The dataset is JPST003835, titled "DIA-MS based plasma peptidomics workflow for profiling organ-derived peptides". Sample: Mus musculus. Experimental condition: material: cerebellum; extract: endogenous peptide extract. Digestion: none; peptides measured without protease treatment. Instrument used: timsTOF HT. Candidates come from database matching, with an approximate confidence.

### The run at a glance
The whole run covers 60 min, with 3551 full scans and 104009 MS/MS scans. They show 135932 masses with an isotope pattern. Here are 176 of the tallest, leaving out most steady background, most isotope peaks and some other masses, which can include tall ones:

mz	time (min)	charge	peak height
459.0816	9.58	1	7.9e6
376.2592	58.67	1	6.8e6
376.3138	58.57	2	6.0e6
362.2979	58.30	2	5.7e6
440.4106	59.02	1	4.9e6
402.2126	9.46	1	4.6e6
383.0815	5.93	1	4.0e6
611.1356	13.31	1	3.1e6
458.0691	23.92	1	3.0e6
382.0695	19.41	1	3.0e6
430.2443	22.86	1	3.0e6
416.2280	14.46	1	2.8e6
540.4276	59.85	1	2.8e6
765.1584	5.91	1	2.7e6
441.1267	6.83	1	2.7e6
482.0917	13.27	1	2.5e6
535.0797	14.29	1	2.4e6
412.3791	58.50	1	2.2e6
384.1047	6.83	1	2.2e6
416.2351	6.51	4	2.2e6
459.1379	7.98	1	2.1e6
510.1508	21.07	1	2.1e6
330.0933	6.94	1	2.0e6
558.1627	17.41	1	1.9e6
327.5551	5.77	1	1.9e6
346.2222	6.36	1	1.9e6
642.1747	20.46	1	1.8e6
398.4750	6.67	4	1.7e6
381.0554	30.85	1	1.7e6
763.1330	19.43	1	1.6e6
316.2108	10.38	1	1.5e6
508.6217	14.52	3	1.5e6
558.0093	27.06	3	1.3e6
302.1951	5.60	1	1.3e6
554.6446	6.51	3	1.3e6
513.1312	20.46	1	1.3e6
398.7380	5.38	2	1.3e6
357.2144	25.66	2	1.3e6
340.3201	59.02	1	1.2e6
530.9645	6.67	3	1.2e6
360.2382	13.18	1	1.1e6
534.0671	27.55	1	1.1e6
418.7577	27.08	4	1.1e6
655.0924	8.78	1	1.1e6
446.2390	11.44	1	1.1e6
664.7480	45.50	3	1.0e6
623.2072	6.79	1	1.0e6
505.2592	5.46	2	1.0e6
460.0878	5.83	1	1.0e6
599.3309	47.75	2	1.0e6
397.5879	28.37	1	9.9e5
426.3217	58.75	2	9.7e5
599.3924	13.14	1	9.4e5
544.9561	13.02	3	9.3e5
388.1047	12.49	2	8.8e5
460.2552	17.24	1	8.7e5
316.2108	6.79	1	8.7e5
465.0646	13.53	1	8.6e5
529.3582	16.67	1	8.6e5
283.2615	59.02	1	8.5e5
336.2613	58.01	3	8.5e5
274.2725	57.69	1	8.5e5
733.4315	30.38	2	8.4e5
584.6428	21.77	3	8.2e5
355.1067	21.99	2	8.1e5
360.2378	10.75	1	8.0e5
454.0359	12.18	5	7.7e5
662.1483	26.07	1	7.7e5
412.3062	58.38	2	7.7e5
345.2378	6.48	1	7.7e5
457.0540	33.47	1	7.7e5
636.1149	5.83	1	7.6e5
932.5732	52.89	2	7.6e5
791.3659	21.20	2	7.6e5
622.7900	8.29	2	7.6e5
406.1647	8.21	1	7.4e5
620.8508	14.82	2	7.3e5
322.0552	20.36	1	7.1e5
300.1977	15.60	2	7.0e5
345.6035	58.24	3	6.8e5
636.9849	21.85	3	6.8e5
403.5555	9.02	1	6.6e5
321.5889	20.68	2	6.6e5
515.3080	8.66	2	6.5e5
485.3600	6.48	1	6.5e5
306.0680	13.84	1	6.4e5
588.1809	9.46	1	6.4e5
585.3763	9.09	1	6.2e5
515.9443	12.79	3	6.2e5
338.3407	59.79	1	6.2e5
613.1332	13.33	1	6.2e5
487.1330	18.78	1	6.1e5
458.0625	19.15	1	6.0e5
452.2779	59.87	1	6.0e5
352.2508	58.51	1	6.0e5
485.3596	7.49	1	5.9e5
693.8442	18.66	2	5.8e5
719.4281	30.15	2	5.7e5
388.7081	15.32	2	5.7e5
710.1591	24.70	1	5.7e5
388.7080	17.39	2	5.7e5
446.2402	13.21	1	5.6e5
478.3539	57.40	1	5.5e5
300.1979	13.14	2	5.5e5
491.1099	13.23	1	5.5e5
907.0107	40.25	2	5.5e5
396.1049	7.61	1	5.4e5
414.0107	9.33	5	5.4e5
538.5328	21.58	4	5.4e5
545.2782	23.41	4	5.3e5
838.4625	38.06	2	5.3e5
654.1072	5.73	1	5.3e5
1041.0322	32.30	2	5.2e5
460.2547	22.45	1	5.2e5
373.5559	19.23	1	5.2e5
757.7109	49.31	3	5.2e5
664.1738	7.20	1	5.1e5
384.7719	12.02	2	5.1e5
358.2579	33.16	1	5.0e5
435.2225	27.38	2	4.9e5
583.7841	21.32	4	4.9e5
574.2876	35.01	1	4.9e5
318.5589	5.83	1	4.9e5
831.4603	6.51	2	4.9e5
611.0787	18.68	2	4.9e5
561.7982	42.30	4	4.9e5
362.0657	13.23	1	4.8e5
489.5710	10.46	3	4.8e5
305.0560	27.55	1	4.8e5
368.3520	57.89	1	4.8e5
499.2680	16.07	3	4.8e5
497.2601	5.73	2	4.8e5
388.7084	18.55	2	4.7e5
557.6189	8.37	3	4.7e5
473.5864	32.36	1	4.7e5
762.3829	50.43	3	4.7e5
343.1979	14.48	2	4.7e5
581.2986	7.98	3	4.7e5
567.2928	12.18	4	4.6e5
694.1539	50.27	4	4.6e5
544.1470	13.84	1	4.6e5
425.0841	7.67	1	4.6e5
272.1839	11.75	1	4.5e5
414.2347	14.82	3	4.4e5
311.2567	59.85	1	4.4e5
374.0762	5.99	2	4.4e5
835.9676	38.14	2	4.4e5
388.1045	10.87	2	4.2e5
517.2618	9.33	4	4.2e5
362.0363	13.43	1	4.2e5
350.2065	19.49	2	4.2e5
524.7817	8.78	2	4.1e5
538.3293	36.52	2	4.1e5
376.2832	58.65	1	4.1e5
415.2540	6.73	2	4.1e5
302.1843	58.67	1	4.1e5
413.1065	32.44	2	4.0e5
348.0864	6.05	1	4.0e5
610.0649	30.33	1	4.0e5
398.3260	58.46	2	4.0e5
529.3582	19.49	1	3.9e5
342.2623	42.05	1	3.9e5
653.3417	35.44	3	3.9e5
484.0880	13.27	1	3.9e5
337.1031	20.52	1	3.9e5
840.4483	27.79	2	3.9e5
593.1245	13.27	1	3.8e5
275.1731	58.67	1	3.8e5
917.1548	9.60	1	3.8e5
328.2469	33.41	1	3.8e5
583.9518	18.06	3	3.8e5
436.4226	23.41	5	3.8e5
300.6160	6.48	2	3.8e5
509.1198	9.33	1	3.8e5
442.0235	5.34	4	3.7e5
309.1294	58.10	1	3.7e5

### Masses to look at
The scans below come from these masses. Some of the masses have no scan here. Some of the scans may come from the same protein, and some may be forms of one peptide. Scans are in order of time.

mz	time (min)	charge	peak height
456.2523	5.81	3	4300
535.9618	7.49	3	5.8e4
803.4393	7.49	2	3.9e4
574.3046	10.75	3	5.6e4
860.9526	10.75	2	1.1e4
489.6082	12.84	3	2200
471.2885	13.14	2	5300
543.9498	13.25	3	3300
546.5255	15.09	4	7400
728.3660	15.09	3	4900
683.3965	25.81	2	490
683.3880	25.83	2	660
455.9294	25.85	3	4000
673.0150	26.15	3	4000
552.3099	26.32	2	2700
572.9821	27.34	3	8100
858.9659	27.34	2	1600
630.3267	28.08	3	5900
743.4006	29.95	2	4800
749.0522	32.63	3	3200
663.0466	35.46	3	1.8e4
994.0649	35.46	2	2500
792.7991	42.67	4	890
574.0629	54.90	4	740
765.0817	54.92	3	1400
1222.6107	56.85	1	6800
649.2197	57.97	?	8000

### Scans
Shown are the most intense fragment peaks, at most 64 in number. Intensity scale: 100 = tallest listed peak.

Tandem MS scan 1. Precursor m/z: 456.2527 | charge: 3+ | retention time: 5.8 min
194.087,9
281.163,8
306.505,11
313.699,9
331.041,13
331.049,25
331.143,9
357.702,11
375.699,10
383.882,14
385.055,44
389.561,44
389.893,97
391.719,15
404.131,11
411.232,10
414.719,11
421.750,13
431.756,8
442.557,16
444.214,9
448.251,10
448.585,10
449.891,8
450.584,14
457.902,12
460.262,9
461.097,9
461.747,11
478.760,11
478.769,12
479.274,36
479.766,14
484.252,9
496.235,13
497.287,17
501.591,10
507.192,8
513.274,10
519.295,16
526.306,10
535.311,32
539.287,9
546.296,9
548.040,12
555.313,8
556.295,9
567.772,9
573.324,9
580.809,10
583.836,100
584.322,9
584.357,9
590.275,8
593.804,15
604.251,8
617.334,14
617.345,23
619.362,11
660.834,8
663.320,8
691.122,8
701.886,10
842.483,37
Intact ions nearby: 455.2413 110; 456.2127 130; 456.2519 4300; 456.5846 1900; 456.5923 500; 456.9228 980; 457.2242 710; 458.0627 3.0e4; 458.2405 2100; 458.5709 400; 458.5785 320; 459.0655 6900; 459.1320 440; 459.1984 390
Identified fragments:
  546.296 y4
  617.334 y5
  842.483 y7
  421.750 y7^2+
  478.769 y8^2+
  535.311 y9^2+
  583.836 y10^2+
  389.561 y10^3+
  619.362 y11^2+
  411.232 b8^2+
  526.306 y9-H2O^2+
  450.584 precursor-NH3^3+
Match: EAPLNPKANREK
Estimated confidence: confident, 99%
Protein: Actin, cytoplasmic 2 (Actg1, P63260) (or a close relative)

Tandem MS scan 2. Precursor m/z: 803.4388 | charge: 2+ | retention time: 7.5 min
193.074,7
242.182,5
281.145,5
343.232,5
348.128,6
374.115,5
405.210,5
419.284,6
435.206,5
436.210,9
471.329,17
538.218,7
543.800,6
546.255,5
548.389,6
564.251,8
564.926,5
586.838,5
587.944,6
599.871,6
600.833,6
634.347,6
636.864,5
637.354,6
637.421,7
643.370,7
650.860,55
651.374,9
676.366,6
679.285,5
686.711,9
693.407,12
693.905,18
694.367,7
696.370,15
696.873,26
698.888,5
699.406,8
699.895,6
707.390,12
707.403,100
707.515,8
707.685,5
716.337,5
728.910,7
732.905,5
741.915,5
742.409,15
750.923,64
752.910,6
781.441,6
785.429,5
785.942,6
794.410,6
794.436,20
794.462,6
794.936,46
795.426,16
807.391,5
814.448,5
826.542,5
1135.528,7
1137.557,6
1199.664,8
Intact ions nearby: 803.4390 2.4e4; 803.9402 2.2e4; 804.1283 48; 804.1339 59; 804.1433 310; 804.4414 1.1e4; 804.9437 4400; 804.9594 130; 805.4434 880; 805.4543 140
Identified fragments:
  435.206 y4
  564.251 y5
  679.285 y6
  1135.528 y10
  696.370 y12^2+
  752.910 y13^2+
  343.232 b3
  471.329 b4
  826.542 b7
  650.860 b11^2+
  707.403 b12^2+
  750.923 b13^2+
  698.888 b12-NH3^2+
  741.915 b13-H2O^2+
  742.409 b13-NH3^2+
  794.436 precursor-H2O^2+
  794.936 precursor-NH3^2+
Match: TLKKLNKTDEEISS
Estimated confidence: confident, 99%
Protein: Syntaxin-binding protein 1 (Stxbp1, O08599)

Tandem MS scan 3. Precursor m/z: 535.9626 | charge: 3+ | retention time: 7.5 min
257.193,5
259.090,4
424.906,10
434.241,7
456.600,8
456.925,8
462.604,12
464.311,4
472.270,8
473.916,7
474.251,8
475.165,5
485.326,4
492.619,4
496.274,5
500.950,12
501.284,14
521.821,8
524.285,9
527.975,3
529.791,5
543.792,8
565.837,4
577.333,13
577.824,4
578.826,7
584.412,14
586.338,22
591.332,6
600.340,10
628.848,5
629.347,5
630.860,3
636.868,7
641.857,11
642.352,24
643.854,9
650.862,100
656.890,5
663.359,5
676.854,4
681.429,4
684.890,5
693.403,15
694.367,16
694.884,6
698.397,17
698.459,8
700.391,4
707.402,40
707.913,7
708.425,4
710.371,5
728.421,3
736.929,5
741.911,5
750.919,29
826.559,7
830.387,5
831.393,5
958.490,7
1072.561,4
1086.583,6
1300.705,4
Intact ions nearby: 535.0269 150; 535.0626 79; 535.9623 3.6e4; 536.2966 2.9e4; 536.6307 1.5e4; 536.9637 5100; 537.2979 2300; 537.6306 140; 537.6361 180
Same neutral mass as scan 2, at another charge and at about the same time. Recurring here: that scan's b7, b11^2+, b12^2+ and b13^2+.
Identified fragments:
  584.412 b5
  698.459 b6
  826.559 b7
  464.311 b8^2+
  521.821 b9^2+
  586.338 b10^2+
  1300.705 b11
  650.862 b11^2+
  707.402 b12^2+
  750.919 b13^2+
  681.429 b6-NH3
  577.333 b10-H2O^2+
  577.824 b10-NH3^2+
  641.857 b11-H2O^2+
  642.352 b11-NH3^2+
  698.397 b12-H2O^2+
  741.911 b13-H2O^2+
  475.165 internal-TDEE
Match: TLKKLNKTDEEISS
Estimated confidence: confident, 99%
Protein: Syntaxin-binding protein 1 (Stxbp1, O08599)

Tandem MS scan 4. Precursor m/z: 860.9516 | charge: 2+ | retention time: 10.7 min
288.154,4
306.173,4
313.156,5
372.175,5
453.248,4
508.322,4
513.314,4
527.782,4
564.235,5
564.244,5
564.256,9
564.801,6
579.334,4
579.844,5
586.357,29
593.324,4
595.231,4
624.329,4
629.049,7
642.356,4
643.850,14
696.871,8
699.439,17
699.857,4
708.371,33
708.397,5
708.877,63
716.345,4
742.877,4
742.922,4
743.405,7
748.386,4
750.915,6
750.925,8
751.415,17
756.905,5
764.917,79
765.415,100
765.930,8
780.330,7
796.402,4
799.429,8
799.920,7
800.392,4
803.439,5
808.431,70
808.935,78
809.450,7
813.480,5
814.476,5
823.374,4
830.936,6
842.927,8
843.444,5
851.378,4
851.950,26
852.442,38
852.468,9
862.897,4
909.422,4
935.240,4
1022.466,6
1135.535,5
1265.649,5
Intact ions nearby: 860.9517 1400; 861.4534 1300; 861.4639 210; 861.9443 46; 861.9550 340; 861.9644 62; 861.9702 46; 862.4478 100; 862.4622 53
Relative to scan 3, this peptide measures about 115.02 Da heavier. Shifted by that mass, divided by the ion's charge: scan 3's b5 to 699.439 (b6 here), b6 to 813.480 (b7 here), b9^2+ to 579.334 (b10^2+ here), b10^2+ to 643.850 (b11^2+ here), b11^2+ to 708.371 (b12^2+ here).
Identified fragments:
  564.256 y5
  780.330 y7
  1022.466 y9
  1135.535 y10
  803.439 y14^2+
  586.357 b5
  699.439 b6
  813.480 b7
  579.334 b10^2+
  643.850 b11^2+
  708.371 b12^2+
  764.917 b13^2+
  808.431 b14^2+
  288.154 y3-H2O
  699.857 b12-NH3^2+
  799.429 b14-H2O^2+
  799.920 b14-NH3^2+
  851.950 precursor-H2O^2+
  852.442 precursor-NH3^2+
  372.175 internal-EEI
  765.415 b13^2+ isotope
  808.935 b14^2+ isotope
  814.476 b7 isotope
Match: DTLKKLNKTDEEISS
Estimated confidence: confident, 99%
Protein: Syntaxin-binding protein 1 (Stxbp1, O08599)

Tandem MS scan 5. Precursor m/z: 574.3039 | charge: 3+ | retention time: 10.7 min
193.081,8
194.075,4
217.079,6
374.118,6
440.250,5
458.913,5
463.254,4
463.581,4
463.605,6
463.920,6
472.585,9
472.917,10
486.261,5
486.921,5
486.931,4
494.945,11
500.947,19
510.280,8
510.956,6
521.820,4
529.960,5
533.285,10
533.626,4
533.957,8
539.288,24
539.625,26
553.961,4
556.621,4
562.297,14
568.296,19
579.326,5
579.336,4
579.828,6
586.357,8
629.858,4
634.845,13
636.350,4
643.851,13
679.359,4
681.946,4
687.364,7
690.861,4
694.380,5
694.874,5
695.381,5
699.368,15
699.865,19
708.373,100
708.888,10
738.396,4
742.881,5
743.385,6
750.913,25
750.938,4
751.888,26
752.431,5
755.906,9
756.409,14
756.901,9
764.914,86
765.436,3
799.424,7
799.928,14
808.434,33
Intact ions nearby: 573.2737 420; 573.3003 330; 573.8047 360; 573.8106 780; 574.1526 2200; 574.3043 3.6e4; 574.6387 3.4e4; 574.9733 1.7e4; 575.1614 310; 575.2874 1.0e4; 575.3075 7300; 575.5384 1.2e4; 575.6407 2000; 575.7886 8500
The same neutral mass as scan 4, at another charge and at about the same time. The peaks in common include that scan's b5, b10^2+, b11^2+, b12^2+, b13^2+ and b14^2+.
Identified fragments:
  193.081 y2
  217.079 b2
  586.357 b5
  521.820 b9^2+
  579.326 b10^2+
  643.851 b11^2+
  708.373 b12^2+
  764.914 b13^2+
  808.434 b14^2+
  687.364 y12-H2O^2+
  440.250 b4-H2O
  634.845 b11-H2O^2+
  699.368 b12-H2O^2+
  699.865 b12-NH3^2+
  755.906 b13-H2O^2+
  756.409 b13-NH3^2+
  799.424 b14-H2O^2+
  799.928 b14-NH3^2+
  568.296 precursor-H2O^3+
  374.118 internal-DEE
  579.828 b10^2+ isotope
Match: DTLKKLNKTDEEISS
Estimated confidence: confident, 99%
Protein: Syntaxin-binding protein 1 (Stxbp1, O08599)

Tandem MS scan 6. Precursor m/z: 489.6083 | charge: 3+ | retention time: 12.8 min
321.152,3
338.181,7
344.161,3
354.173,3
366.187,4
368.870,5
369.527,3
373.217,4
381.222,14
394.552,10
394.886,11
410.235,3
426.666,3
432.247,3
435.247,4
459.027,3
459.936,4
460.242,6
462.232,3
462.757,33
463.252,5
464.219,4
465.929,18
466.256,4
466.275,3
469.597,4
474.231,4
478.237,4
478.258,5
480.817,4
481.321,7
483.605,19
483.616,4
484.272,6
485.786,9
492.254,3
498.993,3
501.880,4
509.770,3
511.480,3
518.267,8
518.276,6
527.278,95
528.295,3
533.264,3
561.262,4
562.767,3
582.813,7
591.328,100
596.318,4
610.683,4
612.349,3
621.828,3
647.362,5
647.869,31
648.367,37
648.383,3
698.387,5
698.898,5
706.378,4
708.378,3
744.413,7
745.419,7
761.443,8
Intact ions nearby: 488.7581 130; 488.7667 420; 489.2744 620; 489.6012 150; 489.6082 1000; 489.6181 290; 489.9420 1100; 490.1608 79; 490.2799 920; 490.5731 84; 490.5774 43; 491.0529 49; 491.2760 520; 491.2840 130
Identified fragments:
  338.181 y2
  761.443 y6
  381.222 y6^2+
  462.757 y7^2+
  527.278 y8^2+
  591.328 y9^2+
  394.552 y9^3+
  647.869 y10^2+
  432.247 y10^3+
  698.387 y11^2+
  465.929 y11^3+
  706.378 b6
  321.152 y2-NH3
  647.362 y5-NH3
  744.413 y6-NH3
  518.276 y8-H2O^2+
  582.813 y9-NH3^2+
  483.605 precursor-H2O^3+
  394.886 y9^3+ isotope
  648.367 y10^2+ isotope
Match: ATLKEYPAVRYR
Estimated confidence: confident, 99%
Protein: Syntaxin-binding protein 1 (Stxbp1, O08599)

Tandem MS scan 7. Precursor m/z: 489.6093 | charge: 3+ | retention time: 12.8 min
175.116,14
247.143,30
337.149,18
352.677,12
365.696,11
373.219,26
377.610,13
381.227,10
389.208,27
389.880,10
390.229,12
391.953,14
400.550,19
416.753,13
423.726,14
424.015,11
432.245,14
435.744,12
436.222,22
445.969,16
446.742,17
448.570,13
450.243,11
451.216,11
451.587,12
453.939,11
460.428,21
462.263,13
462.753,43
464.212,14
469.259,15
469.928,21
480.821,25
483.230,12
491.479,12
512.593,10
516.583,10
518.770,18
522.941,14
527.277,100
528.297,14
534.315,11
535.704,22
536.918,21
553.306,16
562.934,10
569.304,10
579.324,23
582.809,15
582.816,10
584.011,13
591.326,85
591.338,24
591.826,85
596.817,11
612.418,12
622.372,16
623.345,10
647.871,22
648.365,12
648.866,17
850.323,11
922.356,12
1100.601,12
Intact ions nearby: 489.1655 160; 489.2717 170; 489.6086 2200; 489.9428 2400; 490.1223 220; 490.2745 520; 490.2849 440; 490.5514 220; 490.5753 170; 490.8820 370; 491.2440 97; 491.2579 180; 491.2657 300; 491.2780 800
Same precursor as scan 6 and at about the same time. Recurring here: scan 6's y6^2+, y7^2+, y8^2+, y9^2+, y10^2+ and y10^3+.
Identified fragments:
  175.116 y1
  381.227 y6^2+
  462.753 y7^2+
  527.277 y8^2+
  591.326 y9^2+
  647.871 y10^2+
  432.245 y10^3+
  518.770 y8-NH3^2+
  582.809 y9-NH3^2+
  591.826 y9^2+ isotope
Match: ATLKEYPAVRYR
Estimated confidence: confident, 99%
Protein: Syntaxin-binding protein 1 (Stxbp1, O08599)

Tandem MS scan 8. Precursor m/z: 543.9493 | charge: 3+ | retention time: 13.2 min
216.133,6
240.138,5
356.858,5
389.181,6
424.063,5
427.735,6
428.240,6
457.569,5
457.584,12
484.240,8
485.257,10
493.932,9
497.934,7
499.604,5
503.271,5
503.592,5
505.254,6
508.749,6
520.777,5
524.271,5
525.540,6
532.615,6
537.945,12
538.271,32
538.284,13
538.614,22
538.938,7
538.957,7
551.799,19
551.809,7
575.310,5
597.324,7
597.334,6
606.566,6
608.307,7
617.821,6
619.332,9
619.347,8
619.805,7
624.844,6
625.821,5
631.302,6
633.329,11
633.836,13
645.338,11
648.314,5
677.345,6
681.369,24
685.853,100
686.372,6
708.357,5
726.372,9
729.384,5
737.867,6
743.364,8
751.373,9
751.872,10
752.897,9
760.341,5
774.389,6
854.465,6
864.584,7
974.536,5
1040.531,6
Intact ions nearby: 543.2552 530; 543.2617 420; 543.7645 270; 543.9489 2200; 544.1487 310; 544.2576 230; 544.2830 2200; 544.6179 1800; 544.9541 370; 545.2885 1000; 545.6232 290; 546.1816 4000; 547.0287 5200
Identified fragments:
  484.240 y4
  597.324 y5
  726.372 y6
  854.465 y7
  427.735 y7^2+
  685.853 y11^2+
  457.569 y11^3+
  751.373 y12^2+
  485.257 b4
  648.314 b5
  681.369 b11^2+
  708.357 y6-H2O
  677.345 y11-NH3^2+
  508.749 b8-NH3^2+
  608.307 b10-H2O^2+
  537.945 precursor-H2O^3+
  538.271 precursor-NH3^3+
  216.133 internal-SK
  389.181 internal-PQY
  645.338 internal-PQYQK
  428.240 y7^2+ isotope
  538.284 precursor-H2O^3+ isotope
  538.614 precursor-H2O^3+ 2nd isotope
  751.872 y12^2+ isotope
Match: KMPQYQKELSKYS
Estimated confidence: confident, 99%
Protein: Syntaxin-binding protein 1 (Stxbp1, O08599)

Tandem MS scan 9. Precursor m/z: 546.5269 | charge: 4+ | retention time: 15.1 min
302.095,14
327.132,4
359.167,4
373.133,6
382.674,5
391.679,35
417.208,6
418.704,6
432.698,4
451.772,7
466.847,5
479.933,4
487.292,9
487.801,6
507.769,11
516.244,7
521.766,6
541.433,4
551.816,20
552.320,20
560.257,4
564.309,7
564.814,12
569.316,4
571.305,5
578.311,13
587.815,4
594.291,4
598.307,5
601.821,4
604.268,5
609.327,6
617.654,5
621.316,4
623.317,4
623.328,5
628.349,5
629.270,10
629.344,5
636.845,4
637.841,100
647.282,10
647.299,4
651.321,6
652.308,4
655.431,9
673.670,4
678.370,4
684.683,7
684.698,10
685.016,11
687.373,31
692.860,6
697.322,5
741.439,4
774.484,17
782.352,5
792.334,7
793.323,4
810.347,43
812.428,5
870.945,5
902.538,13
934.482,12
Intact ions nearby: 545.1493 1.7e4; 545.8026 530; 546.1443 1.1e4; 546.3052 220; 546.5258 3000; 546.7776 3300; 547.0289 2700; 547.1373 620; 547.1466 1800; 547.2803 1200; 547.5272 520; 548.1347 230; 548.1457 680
Identified fragments:
  774.484 y7
  902.538 y8
  451.772 y8^2+
  487.292 y9^2+
  551.816 y10^2+
  609.327 y11^2+
  637.841 y12^2+
  687.373 y13^2+
  812.428 y15^2+
  684.683 y19^3+
  560.257 b5
  647.282 b6
  810.347 b7
  594.291 b16^3+
  678.370 y13-H2O^2+
  629.270 b6-H2O
  792.334 b7-H2O
  793.323 b7-NH3
  782.352 a7
  373.133 internal-GDEA
  552.320 y10^2+ isotope
  685.016 y19^3+ isotope
Match: MGQKDSYVGDEAQSKRGILT
Estimated confidence: confident, 99%
Protein: Actin, cytoplasmic 2 (Actg1, P63260) (or a close relative)

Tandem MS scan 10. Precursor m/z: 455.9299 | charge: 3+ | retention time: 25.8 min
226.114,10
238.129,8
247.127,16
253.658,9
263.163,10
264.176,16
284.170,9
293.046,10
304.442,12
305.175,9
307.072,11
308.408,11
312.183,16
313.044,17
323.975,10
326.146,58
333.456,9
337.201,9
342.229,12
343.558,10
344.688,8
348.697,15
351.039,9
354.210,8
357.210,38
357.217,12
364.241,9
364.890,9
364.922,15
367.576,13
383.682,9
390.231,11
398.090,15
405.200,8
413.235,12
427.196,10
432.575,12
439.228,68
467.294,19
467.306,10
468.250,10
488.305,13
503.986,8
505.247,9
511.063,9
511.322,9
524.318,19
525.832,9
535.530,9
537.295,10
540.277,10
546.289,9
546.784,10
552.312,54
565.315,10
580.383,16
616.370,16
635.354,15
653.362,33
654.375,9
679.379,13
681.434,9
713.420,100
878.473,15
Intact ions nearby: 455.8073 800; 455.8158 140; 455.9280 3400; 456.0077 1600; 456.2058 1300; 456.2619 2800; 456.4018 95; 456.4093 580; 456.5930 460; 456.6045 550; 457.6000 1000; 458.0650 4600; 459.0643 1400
Identified fragments:
  247.127 y2
  488.305 y4
  616.370 y5
  713.420 y6
  357.210 y6^2+
  326.146 b3
  439.228 b4
  552.312 b5
  653.362 b6
  878.473 b8
  348.697 y6-NH3^2+
  635.354 b6-H2O
  524.318 a5
  354.210 internal-PQK
  467.294 internal-PQKL
  580.383 internal-PQKLL
Match: STHILTPQKLLD
Estimated confidence: confident, 99%
Protein: Syntaxin-binding protein 1 (Stxbp1, O08599)

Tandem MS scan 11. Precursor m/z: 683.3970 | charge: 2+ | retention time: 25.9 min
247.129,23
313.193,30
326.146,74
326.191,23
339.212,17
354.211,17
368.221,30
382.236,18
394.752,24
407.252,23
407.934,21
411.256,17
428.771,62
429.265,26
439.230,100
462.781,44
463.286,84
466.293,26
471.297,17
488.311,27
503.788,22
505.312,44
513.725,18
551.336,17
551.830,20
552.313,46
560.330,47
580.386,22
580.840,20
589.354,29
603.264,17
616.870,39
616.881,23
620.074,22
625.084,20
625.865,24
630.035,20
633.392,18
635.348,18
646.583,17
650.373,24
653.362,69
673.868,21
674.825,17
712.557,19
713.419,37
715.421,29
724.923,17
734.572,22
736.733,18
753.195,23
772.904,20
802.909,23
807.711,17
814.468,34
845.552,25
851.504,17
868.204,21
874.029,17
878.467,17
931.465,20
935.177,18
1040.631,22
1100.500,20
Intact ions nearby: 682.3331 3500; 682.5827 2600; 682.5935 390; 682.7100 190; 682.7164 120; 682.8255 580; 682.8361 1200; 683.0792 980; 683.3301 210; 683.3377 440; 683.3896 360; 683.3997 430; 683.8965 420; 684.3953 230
The same neutral mass as scan 10, at another charge and at about the same time. The peaks in common include that scan's b3, b4, b5, b6, b8, y2, y4 and y6.
Identified fragments:
  247.129 y2
  488.311 y4
  713.419 y6
  814.468 y7
  1040.631 y9
  589.354 y10^2+
  326.146 b3
  439.230 b4
  552.313 b5
  653.362 b6
  878.467 b8
  503.788 b9^2+
  560.330 b10^2+
  616.870 b11^2+
  580.840 y10-NH3^2+
  635.348 b6-H2O
  354.211 internal-PQK
  580.386 internal-PQKLL
Match: STHILTPQKLLD
Estimated confidence: probable, 90%
Protein: Syntaxin-binding protein 1 (Stxbp1, O08599)

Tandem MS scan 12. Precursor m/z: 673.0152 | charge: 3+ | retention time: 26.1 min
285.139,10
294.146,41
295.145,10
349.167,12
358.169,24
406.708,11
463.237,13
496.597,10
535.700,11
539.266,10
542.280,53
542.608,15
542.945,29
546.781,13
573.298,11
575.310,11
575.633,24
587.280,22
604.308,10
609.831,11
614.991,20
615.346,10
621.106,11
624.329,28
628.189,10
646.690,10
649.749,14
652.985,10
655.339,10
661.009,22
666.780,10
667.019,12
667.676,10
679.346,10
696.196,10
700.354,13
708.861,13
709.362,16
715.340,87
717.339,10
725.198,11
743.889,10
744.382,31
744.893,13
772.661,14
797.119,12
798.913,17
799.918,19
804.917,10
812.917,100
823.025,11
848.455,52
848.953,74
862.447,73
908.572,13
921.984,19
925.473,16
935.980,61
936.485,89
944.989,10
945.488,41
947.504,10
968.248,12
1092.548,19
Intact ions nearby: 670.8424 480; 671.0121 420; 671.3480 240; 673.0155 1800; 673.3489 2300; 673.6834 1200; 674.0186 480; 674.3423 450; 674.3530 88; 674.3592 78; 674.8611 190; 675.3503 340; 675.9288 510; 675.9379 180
Identified fragments:
  294.146 y2
  945.488 y8
  1092.548 y9
  546.781 y9^2+
  587.280 b5
  715.340 b6
  358.169 b6^2+
  925.473 b8
  463.237 b8^2+
  708.861 b12^2+
  744.382 b13^2+
  812.917 b14^2+
  862.447 b15^2+
  935.980 b16^2+
  285.139 b5-H2O^2+
  349.167 b6-H2O^2+
  700.354 b12-NH3^2+
  667.019 precursor-H2O^3+
  709.362 b12^2+ isotope
  936.485 b16^2+ isotope
Match: [Acetyl]-STAREQPIFSTRAHVFQ
Estimated confidence: confident, 99%
Protein: Homer protein homolog 3 (Homer3, Q99JP6)

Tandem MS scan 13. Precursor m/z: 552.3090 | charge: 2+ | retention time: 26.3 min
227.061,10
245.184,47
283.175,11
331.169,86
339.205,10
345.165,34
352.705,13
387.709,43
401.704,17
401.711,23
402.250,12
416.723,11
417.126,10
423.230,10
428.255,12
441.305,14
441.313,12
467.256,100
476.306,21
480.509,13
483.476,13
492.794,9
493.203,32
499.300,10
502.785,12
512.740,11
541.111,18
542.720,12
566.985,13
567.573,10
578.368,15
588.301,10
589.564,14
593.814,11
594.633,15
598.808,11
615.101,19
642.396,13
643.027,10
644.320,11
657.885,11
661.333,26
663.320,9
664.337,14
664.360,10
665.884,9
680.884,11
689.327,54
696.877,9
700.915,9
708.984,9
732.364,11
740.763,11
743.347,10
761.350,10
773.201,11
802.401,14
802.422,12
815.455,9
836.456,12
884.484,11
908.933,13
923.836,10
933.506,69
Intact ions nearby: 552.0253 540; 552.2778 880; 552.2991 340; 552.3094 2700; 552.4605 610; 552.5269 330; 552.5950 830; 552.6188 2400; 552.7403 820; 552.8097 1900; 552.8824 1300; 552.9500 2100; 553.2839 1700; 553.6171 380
Identified fragments:
  245.184 y2
  441.305 y4
  578.368 y5
  836.456 y7
  933.506 y8
  467.256 y8^2+
  663.320 b6
  493.203 internal-PEEH
  689.327 internal-PEEHPV
Match: VAPEEHPVLL
Estimated confidence: confident, 99%
Protein: Actin, cytoplasmic 2 (Actg1, P63260) (or a close relative)

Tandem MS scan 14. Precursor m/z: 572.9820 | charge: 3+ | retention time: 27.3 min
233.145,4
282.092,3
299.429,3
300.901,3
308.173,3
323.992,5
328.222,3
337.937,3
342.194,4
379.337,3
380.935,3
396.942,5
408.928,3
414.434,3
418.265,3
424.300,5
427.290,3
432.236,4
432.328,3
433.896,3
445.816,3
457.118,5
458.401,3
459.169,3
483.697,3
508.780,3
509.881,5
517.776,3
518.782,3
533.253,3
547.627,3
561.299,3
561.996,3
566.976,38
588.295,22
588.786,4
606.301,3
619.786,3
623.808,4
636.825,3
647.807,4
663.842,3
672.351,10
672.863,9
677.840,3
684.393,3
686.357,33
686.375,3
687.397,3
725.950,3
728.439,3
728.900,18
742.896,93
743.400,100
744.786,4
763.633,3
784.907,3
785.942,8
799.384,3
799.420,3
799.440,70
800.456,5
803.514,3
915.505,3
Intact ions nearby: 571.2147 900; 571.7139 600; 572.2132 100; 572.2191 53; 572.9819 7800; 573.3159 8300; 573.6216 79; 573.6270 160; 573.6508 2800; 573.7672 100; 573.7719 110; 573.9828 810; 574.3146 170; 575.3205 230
Identified fragments:
  517.776 y9^2+
  342.194 b6^2+
  588.295 b10^2+
  636.825 b11^2+
  686.357 b12^2+
  742.896 b13^2+
  799.440 b14^2+
  328.222 y3-H2O
  427.290 y4-H2O
  508.780 y9-H2O^2+
  728.900 y13-NH3^2+
  677.840 b12-NH3^2+
  566.976 precursor-H2O^3+
  743.400 b13^2+ isotope
Match: NELRVAPEEHPVLLT
Estimated confidence: probable, 90%
Protein: Actin, cytoplasmic 2 (Actg1, P63260) (or a close relative)

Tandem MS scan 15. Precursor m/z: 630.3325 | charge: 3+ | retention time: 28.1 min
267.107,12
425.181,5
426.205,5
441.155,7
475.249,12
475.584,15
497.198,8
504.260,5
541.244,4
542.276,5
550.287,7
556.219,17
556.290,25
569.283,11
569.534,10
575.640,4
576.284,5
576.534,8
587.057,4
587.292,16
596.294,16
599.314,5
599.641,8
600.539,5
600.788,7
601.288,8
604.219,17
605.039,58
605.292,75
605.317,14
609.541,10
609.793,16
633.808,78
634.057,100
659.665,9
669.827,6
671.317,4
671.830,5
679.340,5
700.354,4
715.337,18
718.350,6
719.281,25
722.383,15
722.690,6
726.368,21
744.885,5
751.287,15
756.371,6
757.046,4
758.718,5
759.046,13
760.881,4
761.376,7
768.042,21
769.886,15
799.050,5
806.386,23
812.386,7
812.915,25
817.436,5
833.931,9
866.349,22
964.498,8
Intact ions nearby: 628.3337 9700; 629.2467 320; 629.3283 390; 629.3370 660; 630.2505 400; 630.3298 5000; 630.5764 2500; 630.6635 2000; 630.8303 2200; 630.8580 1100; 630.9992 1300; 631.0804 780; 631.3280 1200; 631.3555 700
Compared with scan 12, this peptide measures about 128.05 Da lighter. Recurring here: that scan's b6 and b14^2+. Shifted by that mass: that scan's y8 to 817.436 (y7 here), y9 to 964.498 (y8 here).
Identified fragments:
  817.436 y7
  964.498 y8
  715.337 b6
  812.386 b7
  812.915 b14^2+
  700.354 b12-NH3^2+
Match: [Acetyl]-STAREQPIFSTRAHVF
Estimated confidence: likely, 75%
Protein: Homer protein homolog 3 (Homer3, Q99JP6), if the peptide is right

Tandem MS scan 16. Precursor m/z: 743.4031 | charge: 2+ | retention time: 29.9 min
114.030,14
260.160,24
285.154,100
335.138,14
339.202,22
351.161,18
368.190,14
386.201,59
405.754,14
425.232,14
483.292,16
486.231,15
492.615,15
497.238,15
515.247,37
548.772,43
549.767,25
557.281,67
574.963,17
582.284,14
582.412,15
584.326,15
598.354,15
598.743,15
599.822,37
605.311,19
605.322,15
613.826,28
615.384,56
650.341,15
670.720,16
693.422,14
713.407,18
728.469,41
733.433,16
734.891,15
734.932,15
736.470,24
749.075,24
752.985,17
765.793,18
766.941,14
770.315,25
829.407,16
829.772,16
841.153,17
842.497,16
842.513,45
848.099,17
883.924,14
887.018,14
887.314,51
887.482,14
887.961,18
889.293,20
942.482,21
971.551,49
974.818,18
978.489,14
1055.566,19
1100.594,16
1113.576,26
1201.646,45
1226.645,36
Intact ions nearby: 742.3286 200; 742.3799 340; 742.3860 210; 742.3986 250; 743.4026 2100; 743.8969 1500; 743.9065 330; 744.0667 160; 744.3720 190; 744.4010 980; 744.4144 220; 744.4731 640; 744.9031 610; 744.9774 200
Identified fragments:
  260.160 y2
  615.384 y5
  728.469 y6
  842.513 y7
  971.551 y8
  1100.594 y9
  1201.646 y10
  285.154 b3
  386.201 b4
  515.247 b5
  557.281 b10^2+
  1226.645 b11
  613.826 b11^2+
  598.354 y5-NH3
  368.190 b4-H2O
  497.238 b5-H2O
  548.772 b10-NH3^2+
  605.311 b11-NH3^2+
  734.891 precursor-NH3^2+
Match: NGITEENLNKLIQ
Estimated confidence: confident, 99%
Protein: Syntaxin-binding protein 1 (Stxbp1, O08599)

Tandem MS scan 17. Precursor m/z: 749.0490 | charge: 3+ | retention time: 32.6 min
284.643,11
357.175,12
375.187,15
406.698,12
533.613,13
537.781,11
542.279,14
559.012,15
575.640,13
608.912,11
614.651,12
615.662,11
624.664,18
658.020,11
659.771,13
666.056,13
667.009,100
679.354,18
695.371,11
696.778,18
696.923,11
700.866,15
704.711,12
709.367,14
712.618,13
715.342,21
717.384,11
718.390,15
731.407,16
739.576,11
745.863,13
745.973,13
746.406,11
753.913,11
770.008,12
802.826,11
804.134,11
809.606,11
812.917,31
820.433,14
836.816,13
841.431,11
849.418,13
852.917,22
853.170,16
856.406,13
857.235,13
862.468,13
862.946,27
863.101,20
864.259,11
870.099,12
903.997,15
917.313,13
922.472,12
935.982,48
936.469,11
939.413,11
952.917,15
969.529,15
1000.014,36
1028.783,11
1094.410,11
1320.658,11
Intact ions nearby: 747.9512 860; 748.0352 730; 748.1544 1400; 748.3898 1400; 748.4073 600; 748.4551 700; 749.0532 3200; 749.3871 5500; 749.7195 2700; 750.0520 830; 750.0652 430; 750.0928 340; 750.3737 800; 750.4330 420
Compared with scan 12, this peptide measures about 228.10 Da heavier. The peaks in common include scan 12's b6, b14^2+ and b16^2+. Moved by the same mass: scan 12's y9 to 1320.658 (y11 here).
Identified fragments:
  375.187 y3
  1320.658 y11
  717.384 y12^2+
  715.342 b6
  406.698 b7^2+
  812.917 b14^2+
  935.982 b16^2+
  1000.014 b17^2+
  357.175 y3-H2O
Match: [Acetyl]-STAREQPIFSTRAHVFQID
Estimated confidence: probable, 90%
Protein: Homer protein homolog 3 (Homer3, Q99JP6)

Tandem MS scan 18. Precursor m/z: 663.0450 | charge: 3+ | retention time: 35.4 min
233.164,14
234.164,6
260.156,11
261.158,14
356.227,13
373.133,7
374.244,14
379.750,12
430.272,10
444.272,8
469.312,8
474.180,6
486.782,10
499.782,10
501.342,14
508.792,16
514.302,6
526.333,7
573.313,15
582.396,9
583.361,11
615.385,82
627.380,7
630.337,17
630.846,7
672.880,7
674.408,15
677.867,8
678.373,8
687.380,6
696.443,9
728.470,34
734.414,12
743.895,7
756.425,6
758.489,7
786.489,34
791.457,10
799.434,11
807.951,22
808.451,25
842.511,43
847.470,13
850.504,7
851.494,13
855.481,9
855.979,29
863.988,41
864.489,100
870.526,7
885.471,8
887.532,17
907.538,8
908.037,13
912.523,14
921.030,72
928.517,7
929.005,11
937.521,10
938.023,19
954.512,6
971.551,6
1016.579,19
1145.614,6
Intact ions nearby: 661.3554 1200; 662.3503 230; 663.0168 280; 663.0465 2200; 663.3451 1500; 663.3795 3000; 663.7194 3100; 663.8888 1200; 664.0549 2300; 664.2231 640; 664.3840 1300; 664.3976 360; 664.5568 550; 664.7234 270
Against scan 16, the neutral mass is about 501.32 Da heavier. Shared peaks include scan 16's y2, y5, y6, y7 and y8. Shifted by that mass, divided by the ion's charge: scan 16's b3 to 786.489 (b7 here), b4 to 887.532 (b8 here), b5 to 1016.579 (b9 here), b10^2+ to 807.951 (b14^2+ here), b11^2+ to 864.489 (b15^2+ here).
Identified fragments:
  260.156 y2
  501.342 y4
  615.385 y5
  728.470 y6
  842.511 y7
  971.551 y8
  863.988 y15^2+
  937.521 y16^2+
  261.158 b2
  374.244 b3
  786.489 b7
  887.532 b8
  444.272 b8^2+
  1016.579 b9
  508.792 b9^2+
  1145.614 b10
  573.313 b10^2+
  630.337 b11^2+
  743.895 b13^2+
  807.951 b14^2+
  864.489 b15^2+
  921.030 b16^2+
  954.512 y8-NH3
  928.517 y16-H2O^2+
  929.005 y16-NH3^2+
  356.227 b3-H2O
  499.782 b9-H2O^2+
  677.867 b12-H2O^2+
  678.373 b12-NH3^2+
  799.434 b14-NH3^2+
  855.481 b15-H2O^2+
  855.979 b15-NH3^2+
  912.523 b16-NH3^2+
  233.164 a2
  758.489 a7
  373.133 internal-EEN
  469.312 internal-LNKL
  474.180 internal-TEEN
  808.451 b14^2+ isotope
  938.023 y16^2+ isotope
Match: IFLKNGITEENLNKLIQ
Estimated confidence: confident, 99%
Protein: Syntaxin-binding protein 1 (Stxbp1, O08599)

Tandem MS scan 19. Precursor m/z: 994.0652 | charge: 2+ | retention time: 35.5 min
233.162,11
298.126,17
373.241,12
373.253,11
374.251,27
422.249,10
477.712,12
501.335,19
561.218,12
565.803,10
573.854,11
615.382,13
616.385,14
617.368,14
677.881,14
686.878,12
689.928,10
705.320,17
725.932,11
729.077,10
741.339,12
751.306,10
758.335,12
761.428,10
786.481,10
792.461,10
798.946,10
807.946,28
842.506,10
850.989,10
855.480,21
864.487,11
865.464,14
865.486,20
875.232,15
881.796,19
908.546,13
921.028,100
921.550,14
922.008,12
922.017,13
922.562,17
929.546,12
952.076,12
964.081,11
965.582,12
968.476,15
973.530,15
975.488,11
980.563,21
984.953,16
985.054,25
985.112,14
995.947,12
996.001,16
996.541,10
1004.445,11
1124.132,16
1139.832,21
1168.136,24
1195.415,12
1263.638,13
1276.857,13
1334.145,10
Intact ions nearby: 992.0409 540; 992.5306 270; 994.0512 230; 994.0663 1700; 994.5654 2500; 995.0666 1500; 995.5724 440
Same neutral mass as scan 18, at another charge and at about the same time. The peaks in common include that scan's b3, b7, b14^2+, b15^2+, b16^2+, y4, y5 and y7.
Identified fragments:
  373.241 y3
  501.335 y4
  615.382 y5
  842.506 y7
  374.251 b3
  616.385 b5
  786.481 b7
  686.878 b12^2+
  807.946 b14^2+
  864.487 b15^2+
  921.028 b16^2+
  677.881 b12-H2O^2+
  798.946 b14-H2O^2+
  855.480 b15-H2O^2+
  233.162 a2
  985.054 precursor-H2O^2+
Match: IFLKNGITEENLNKLIQ
Estimated confidence: confident, 99%
Protein: Syntaxin-binding protein 1 (Stxbp1, O08599)

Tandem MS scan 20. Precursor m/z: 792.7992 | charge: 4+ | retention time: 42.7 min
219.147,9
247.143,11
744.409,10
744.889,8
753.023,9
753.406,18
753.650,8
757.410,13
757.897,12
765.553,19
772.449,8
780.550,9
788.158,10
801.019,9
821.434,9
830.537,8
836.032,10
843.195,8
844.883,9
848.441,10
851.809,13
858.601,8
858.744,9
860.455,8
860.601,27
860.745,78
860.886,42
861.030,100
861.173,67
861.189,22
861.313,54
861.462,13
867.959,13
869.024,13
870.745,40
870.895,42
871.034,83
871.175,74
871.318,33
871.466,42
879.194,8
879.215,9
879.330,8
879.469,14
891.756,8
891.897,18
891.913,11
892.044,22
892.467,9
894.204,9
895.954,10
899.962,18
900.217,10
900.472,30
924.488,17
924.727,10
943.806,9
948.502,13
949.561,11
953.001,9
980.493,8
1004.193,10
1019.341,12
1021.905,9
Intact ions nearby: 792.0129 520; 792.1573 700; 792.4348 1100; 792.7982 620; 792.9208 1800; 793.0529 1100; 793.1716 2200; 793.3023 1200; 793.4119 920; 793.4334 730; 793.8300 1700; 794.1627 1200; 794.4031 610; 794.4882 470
Identified fragments: no ion series assigned
Match: not identified

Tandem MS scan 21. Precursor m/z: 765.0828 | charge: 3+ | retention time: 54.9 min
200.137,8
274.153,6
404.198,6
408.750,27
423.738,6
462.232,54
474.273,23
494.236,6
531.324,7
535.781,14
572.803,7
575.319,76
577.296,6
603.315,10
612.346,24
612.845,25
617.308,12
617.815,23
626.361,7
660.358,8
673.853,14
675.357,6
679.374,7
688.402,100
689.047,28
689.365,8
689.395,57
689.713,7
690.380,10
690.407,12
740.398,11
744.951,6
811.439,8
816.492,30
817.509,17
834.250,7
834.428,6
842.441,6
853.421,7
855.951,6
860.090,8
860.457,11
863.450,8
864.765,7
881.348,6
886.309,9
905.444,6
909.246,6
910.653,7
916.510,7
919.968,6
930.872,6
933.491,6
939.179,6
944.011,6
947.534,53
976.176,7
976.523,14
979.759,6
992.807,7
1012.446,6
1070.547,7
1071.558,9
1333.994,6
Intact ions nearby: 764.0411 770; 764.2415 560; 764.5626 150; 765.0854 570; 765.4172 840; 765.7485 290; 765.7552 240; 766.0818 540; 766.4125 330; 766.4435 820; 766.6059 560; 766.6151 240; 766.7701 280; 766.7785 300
Identified fragments:
  462.232 y4
  575.319 y5
  688.402 y6
  816.492 y7
  408.750 y7^2+
  947.534 y8
  474.273 y8^2+
  612.346 y10^2+
  834.428 y14^2+
  976.523 y17^2+
  689.047 y18^3+
  626.361 b6
  1070.547 b10
  535.781 b10^2+
  617.308 b11^2+
  673.853 b12^2+
  916.510 b16^2+
  612.845 y10^2+ isotope
  1071.558 b10 isotope
Match: LDLAGRDLTDYLMKILTERG
Estimated confidence: probable, 90%
Protein: Actin, cytoplasmic 2 (Actg1, P63260) (or a close relative)

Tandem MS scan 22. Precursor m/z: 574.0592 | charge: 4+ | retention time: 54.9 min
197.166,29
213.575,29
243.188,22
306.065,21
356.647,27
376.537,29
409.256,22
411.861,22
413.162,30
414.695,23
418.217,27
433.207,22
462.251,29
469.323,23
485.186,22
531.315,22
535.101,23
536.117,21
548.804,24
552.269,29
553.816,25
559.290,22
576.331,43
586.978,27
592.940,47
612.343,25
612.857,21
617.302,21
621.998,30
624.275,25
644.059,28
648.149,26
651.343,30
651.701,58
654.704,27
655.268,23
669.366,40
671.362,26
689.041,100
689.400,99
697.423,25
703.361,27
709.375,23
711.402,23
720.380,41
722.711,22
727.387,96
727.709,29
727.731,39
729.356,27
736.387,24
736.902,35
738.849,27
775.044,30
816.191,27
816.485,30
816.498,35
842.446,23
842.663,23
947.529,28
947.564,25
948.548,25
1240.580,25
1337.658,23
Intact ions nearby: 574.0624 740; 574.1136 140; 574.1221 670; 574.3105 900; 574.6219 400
The same neutral mass as scan 21, at another charge and at about the same time. Shared peaks include scan 21's b11^2+, y7, y8, y10^2+ and y18^3+.
Identified fragments:
  816.498 y7
  947.529 y8
  612.343 y10^2+
  720.380 y12^2+
  651.343 y17^3+
  689.041 y18^3+
  727.387 y19^3+
  617.302 b11^2+
  671.362 y6-NH3
Match: LDLAGRDLTDYLMKILTERG
Estimated confidence: probable, 90%
Protein: Actin, cytoplasmic 2 (Actg1, P63260) (or a close relative)

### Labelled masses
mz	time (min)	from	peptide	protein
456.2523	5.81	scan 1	EAPLNPKANREK	Actg1 (or a close relative)
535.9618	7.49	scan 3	TLKKLNKTDEEISS	Stxbp1
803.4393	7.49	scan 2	TLKKLNKTDEEISS	Stxbp1
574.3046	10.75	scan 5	DTLKKLNKTDEEISS	Stxbp1
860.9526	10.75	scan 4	DTLKKLNKTDEEISS	Stxbp1
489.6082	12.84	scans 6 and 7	ATLKEYPAVRYR	Stxbp1
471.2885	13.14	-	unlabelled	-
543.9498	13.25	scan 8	KMPQYQKELSKYS	Stxbp1
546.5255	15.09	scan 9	MGQKDSYVGDEAQSKRGILT	Actg1 (or a close relative)
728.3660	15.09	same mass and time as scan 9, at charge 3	MGQKDSYVGDEAQSKRGILT	Actg1 (or a close relative)
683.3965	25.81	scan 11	STHILTPQKLLD	Stxbp1
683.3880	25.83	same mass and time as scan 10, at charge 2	STHILTPQKLLD	Stxbp1
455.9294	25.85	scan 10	STHILTPQKLLD	Stxbp1
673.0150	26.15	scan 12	[Acetyl]-STAREQPIFSTRAHVFQ	Homer3
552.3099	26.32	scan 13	VAPEEHPVLL	Actg1 (or a close relative)
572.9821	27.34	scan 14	NELRVAPEEHPVLLT	Actg1 (or a close relative)
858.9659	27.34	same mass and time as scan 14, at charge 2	NELRVAPEEHPVLLT	Actg1 (or a close relative)
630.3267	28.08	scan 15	[Acetyl]-STAREQPIFSTRAHVF (uncertain)	Homer3, if the peptide is right
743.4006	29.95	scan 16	NGITEENLNKLIQ	Stxbp1
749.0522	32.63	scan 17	[Acetyl]-STAREQPIFSTRAHVFQID	Homer3
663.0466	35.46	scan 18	IFLKNGITEENLNKLIQ	Stxbp1
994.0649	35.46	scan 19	IFLKNGITEENLNKLIQ	Stxbp1
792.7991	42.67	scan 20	unlabelled	-
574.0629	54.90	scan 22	LDLAGRDLTDYLMKILTERG	Actg1 (or a close relative)
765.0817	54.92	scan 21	LDLAGRDLTDYLMKILTERG	Actg1 (or a close relative)
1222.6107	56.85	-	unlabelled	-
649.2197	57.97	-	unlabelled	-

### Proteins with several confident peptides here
- Scans 1, 9, 13, 14, 21 and 22: 5 peptides of Actin, cytoplasmic 2 (Actg1, P63260). These scans cover residues 47-66, 92-118 and 178-197 of its 375 residues. Each could also come from a close relative.
- Scans 2, 3, 4, 5, 6, 7, 8, 10, 11, 16, 18 and 19: 7 peptides of Syntaxin-binding protein 1 (Stxbp1, O08599). These scans cover residues 181-192, 333-345, 412-428 and 569-594 of its 594 residues.
- Scans 12 and 17: 2 peptides of Homer protein homolog 3 (Homer3, Q99JP6). These scans cover residues 2-20 of its 356 residues. Scan 15 may belong here too.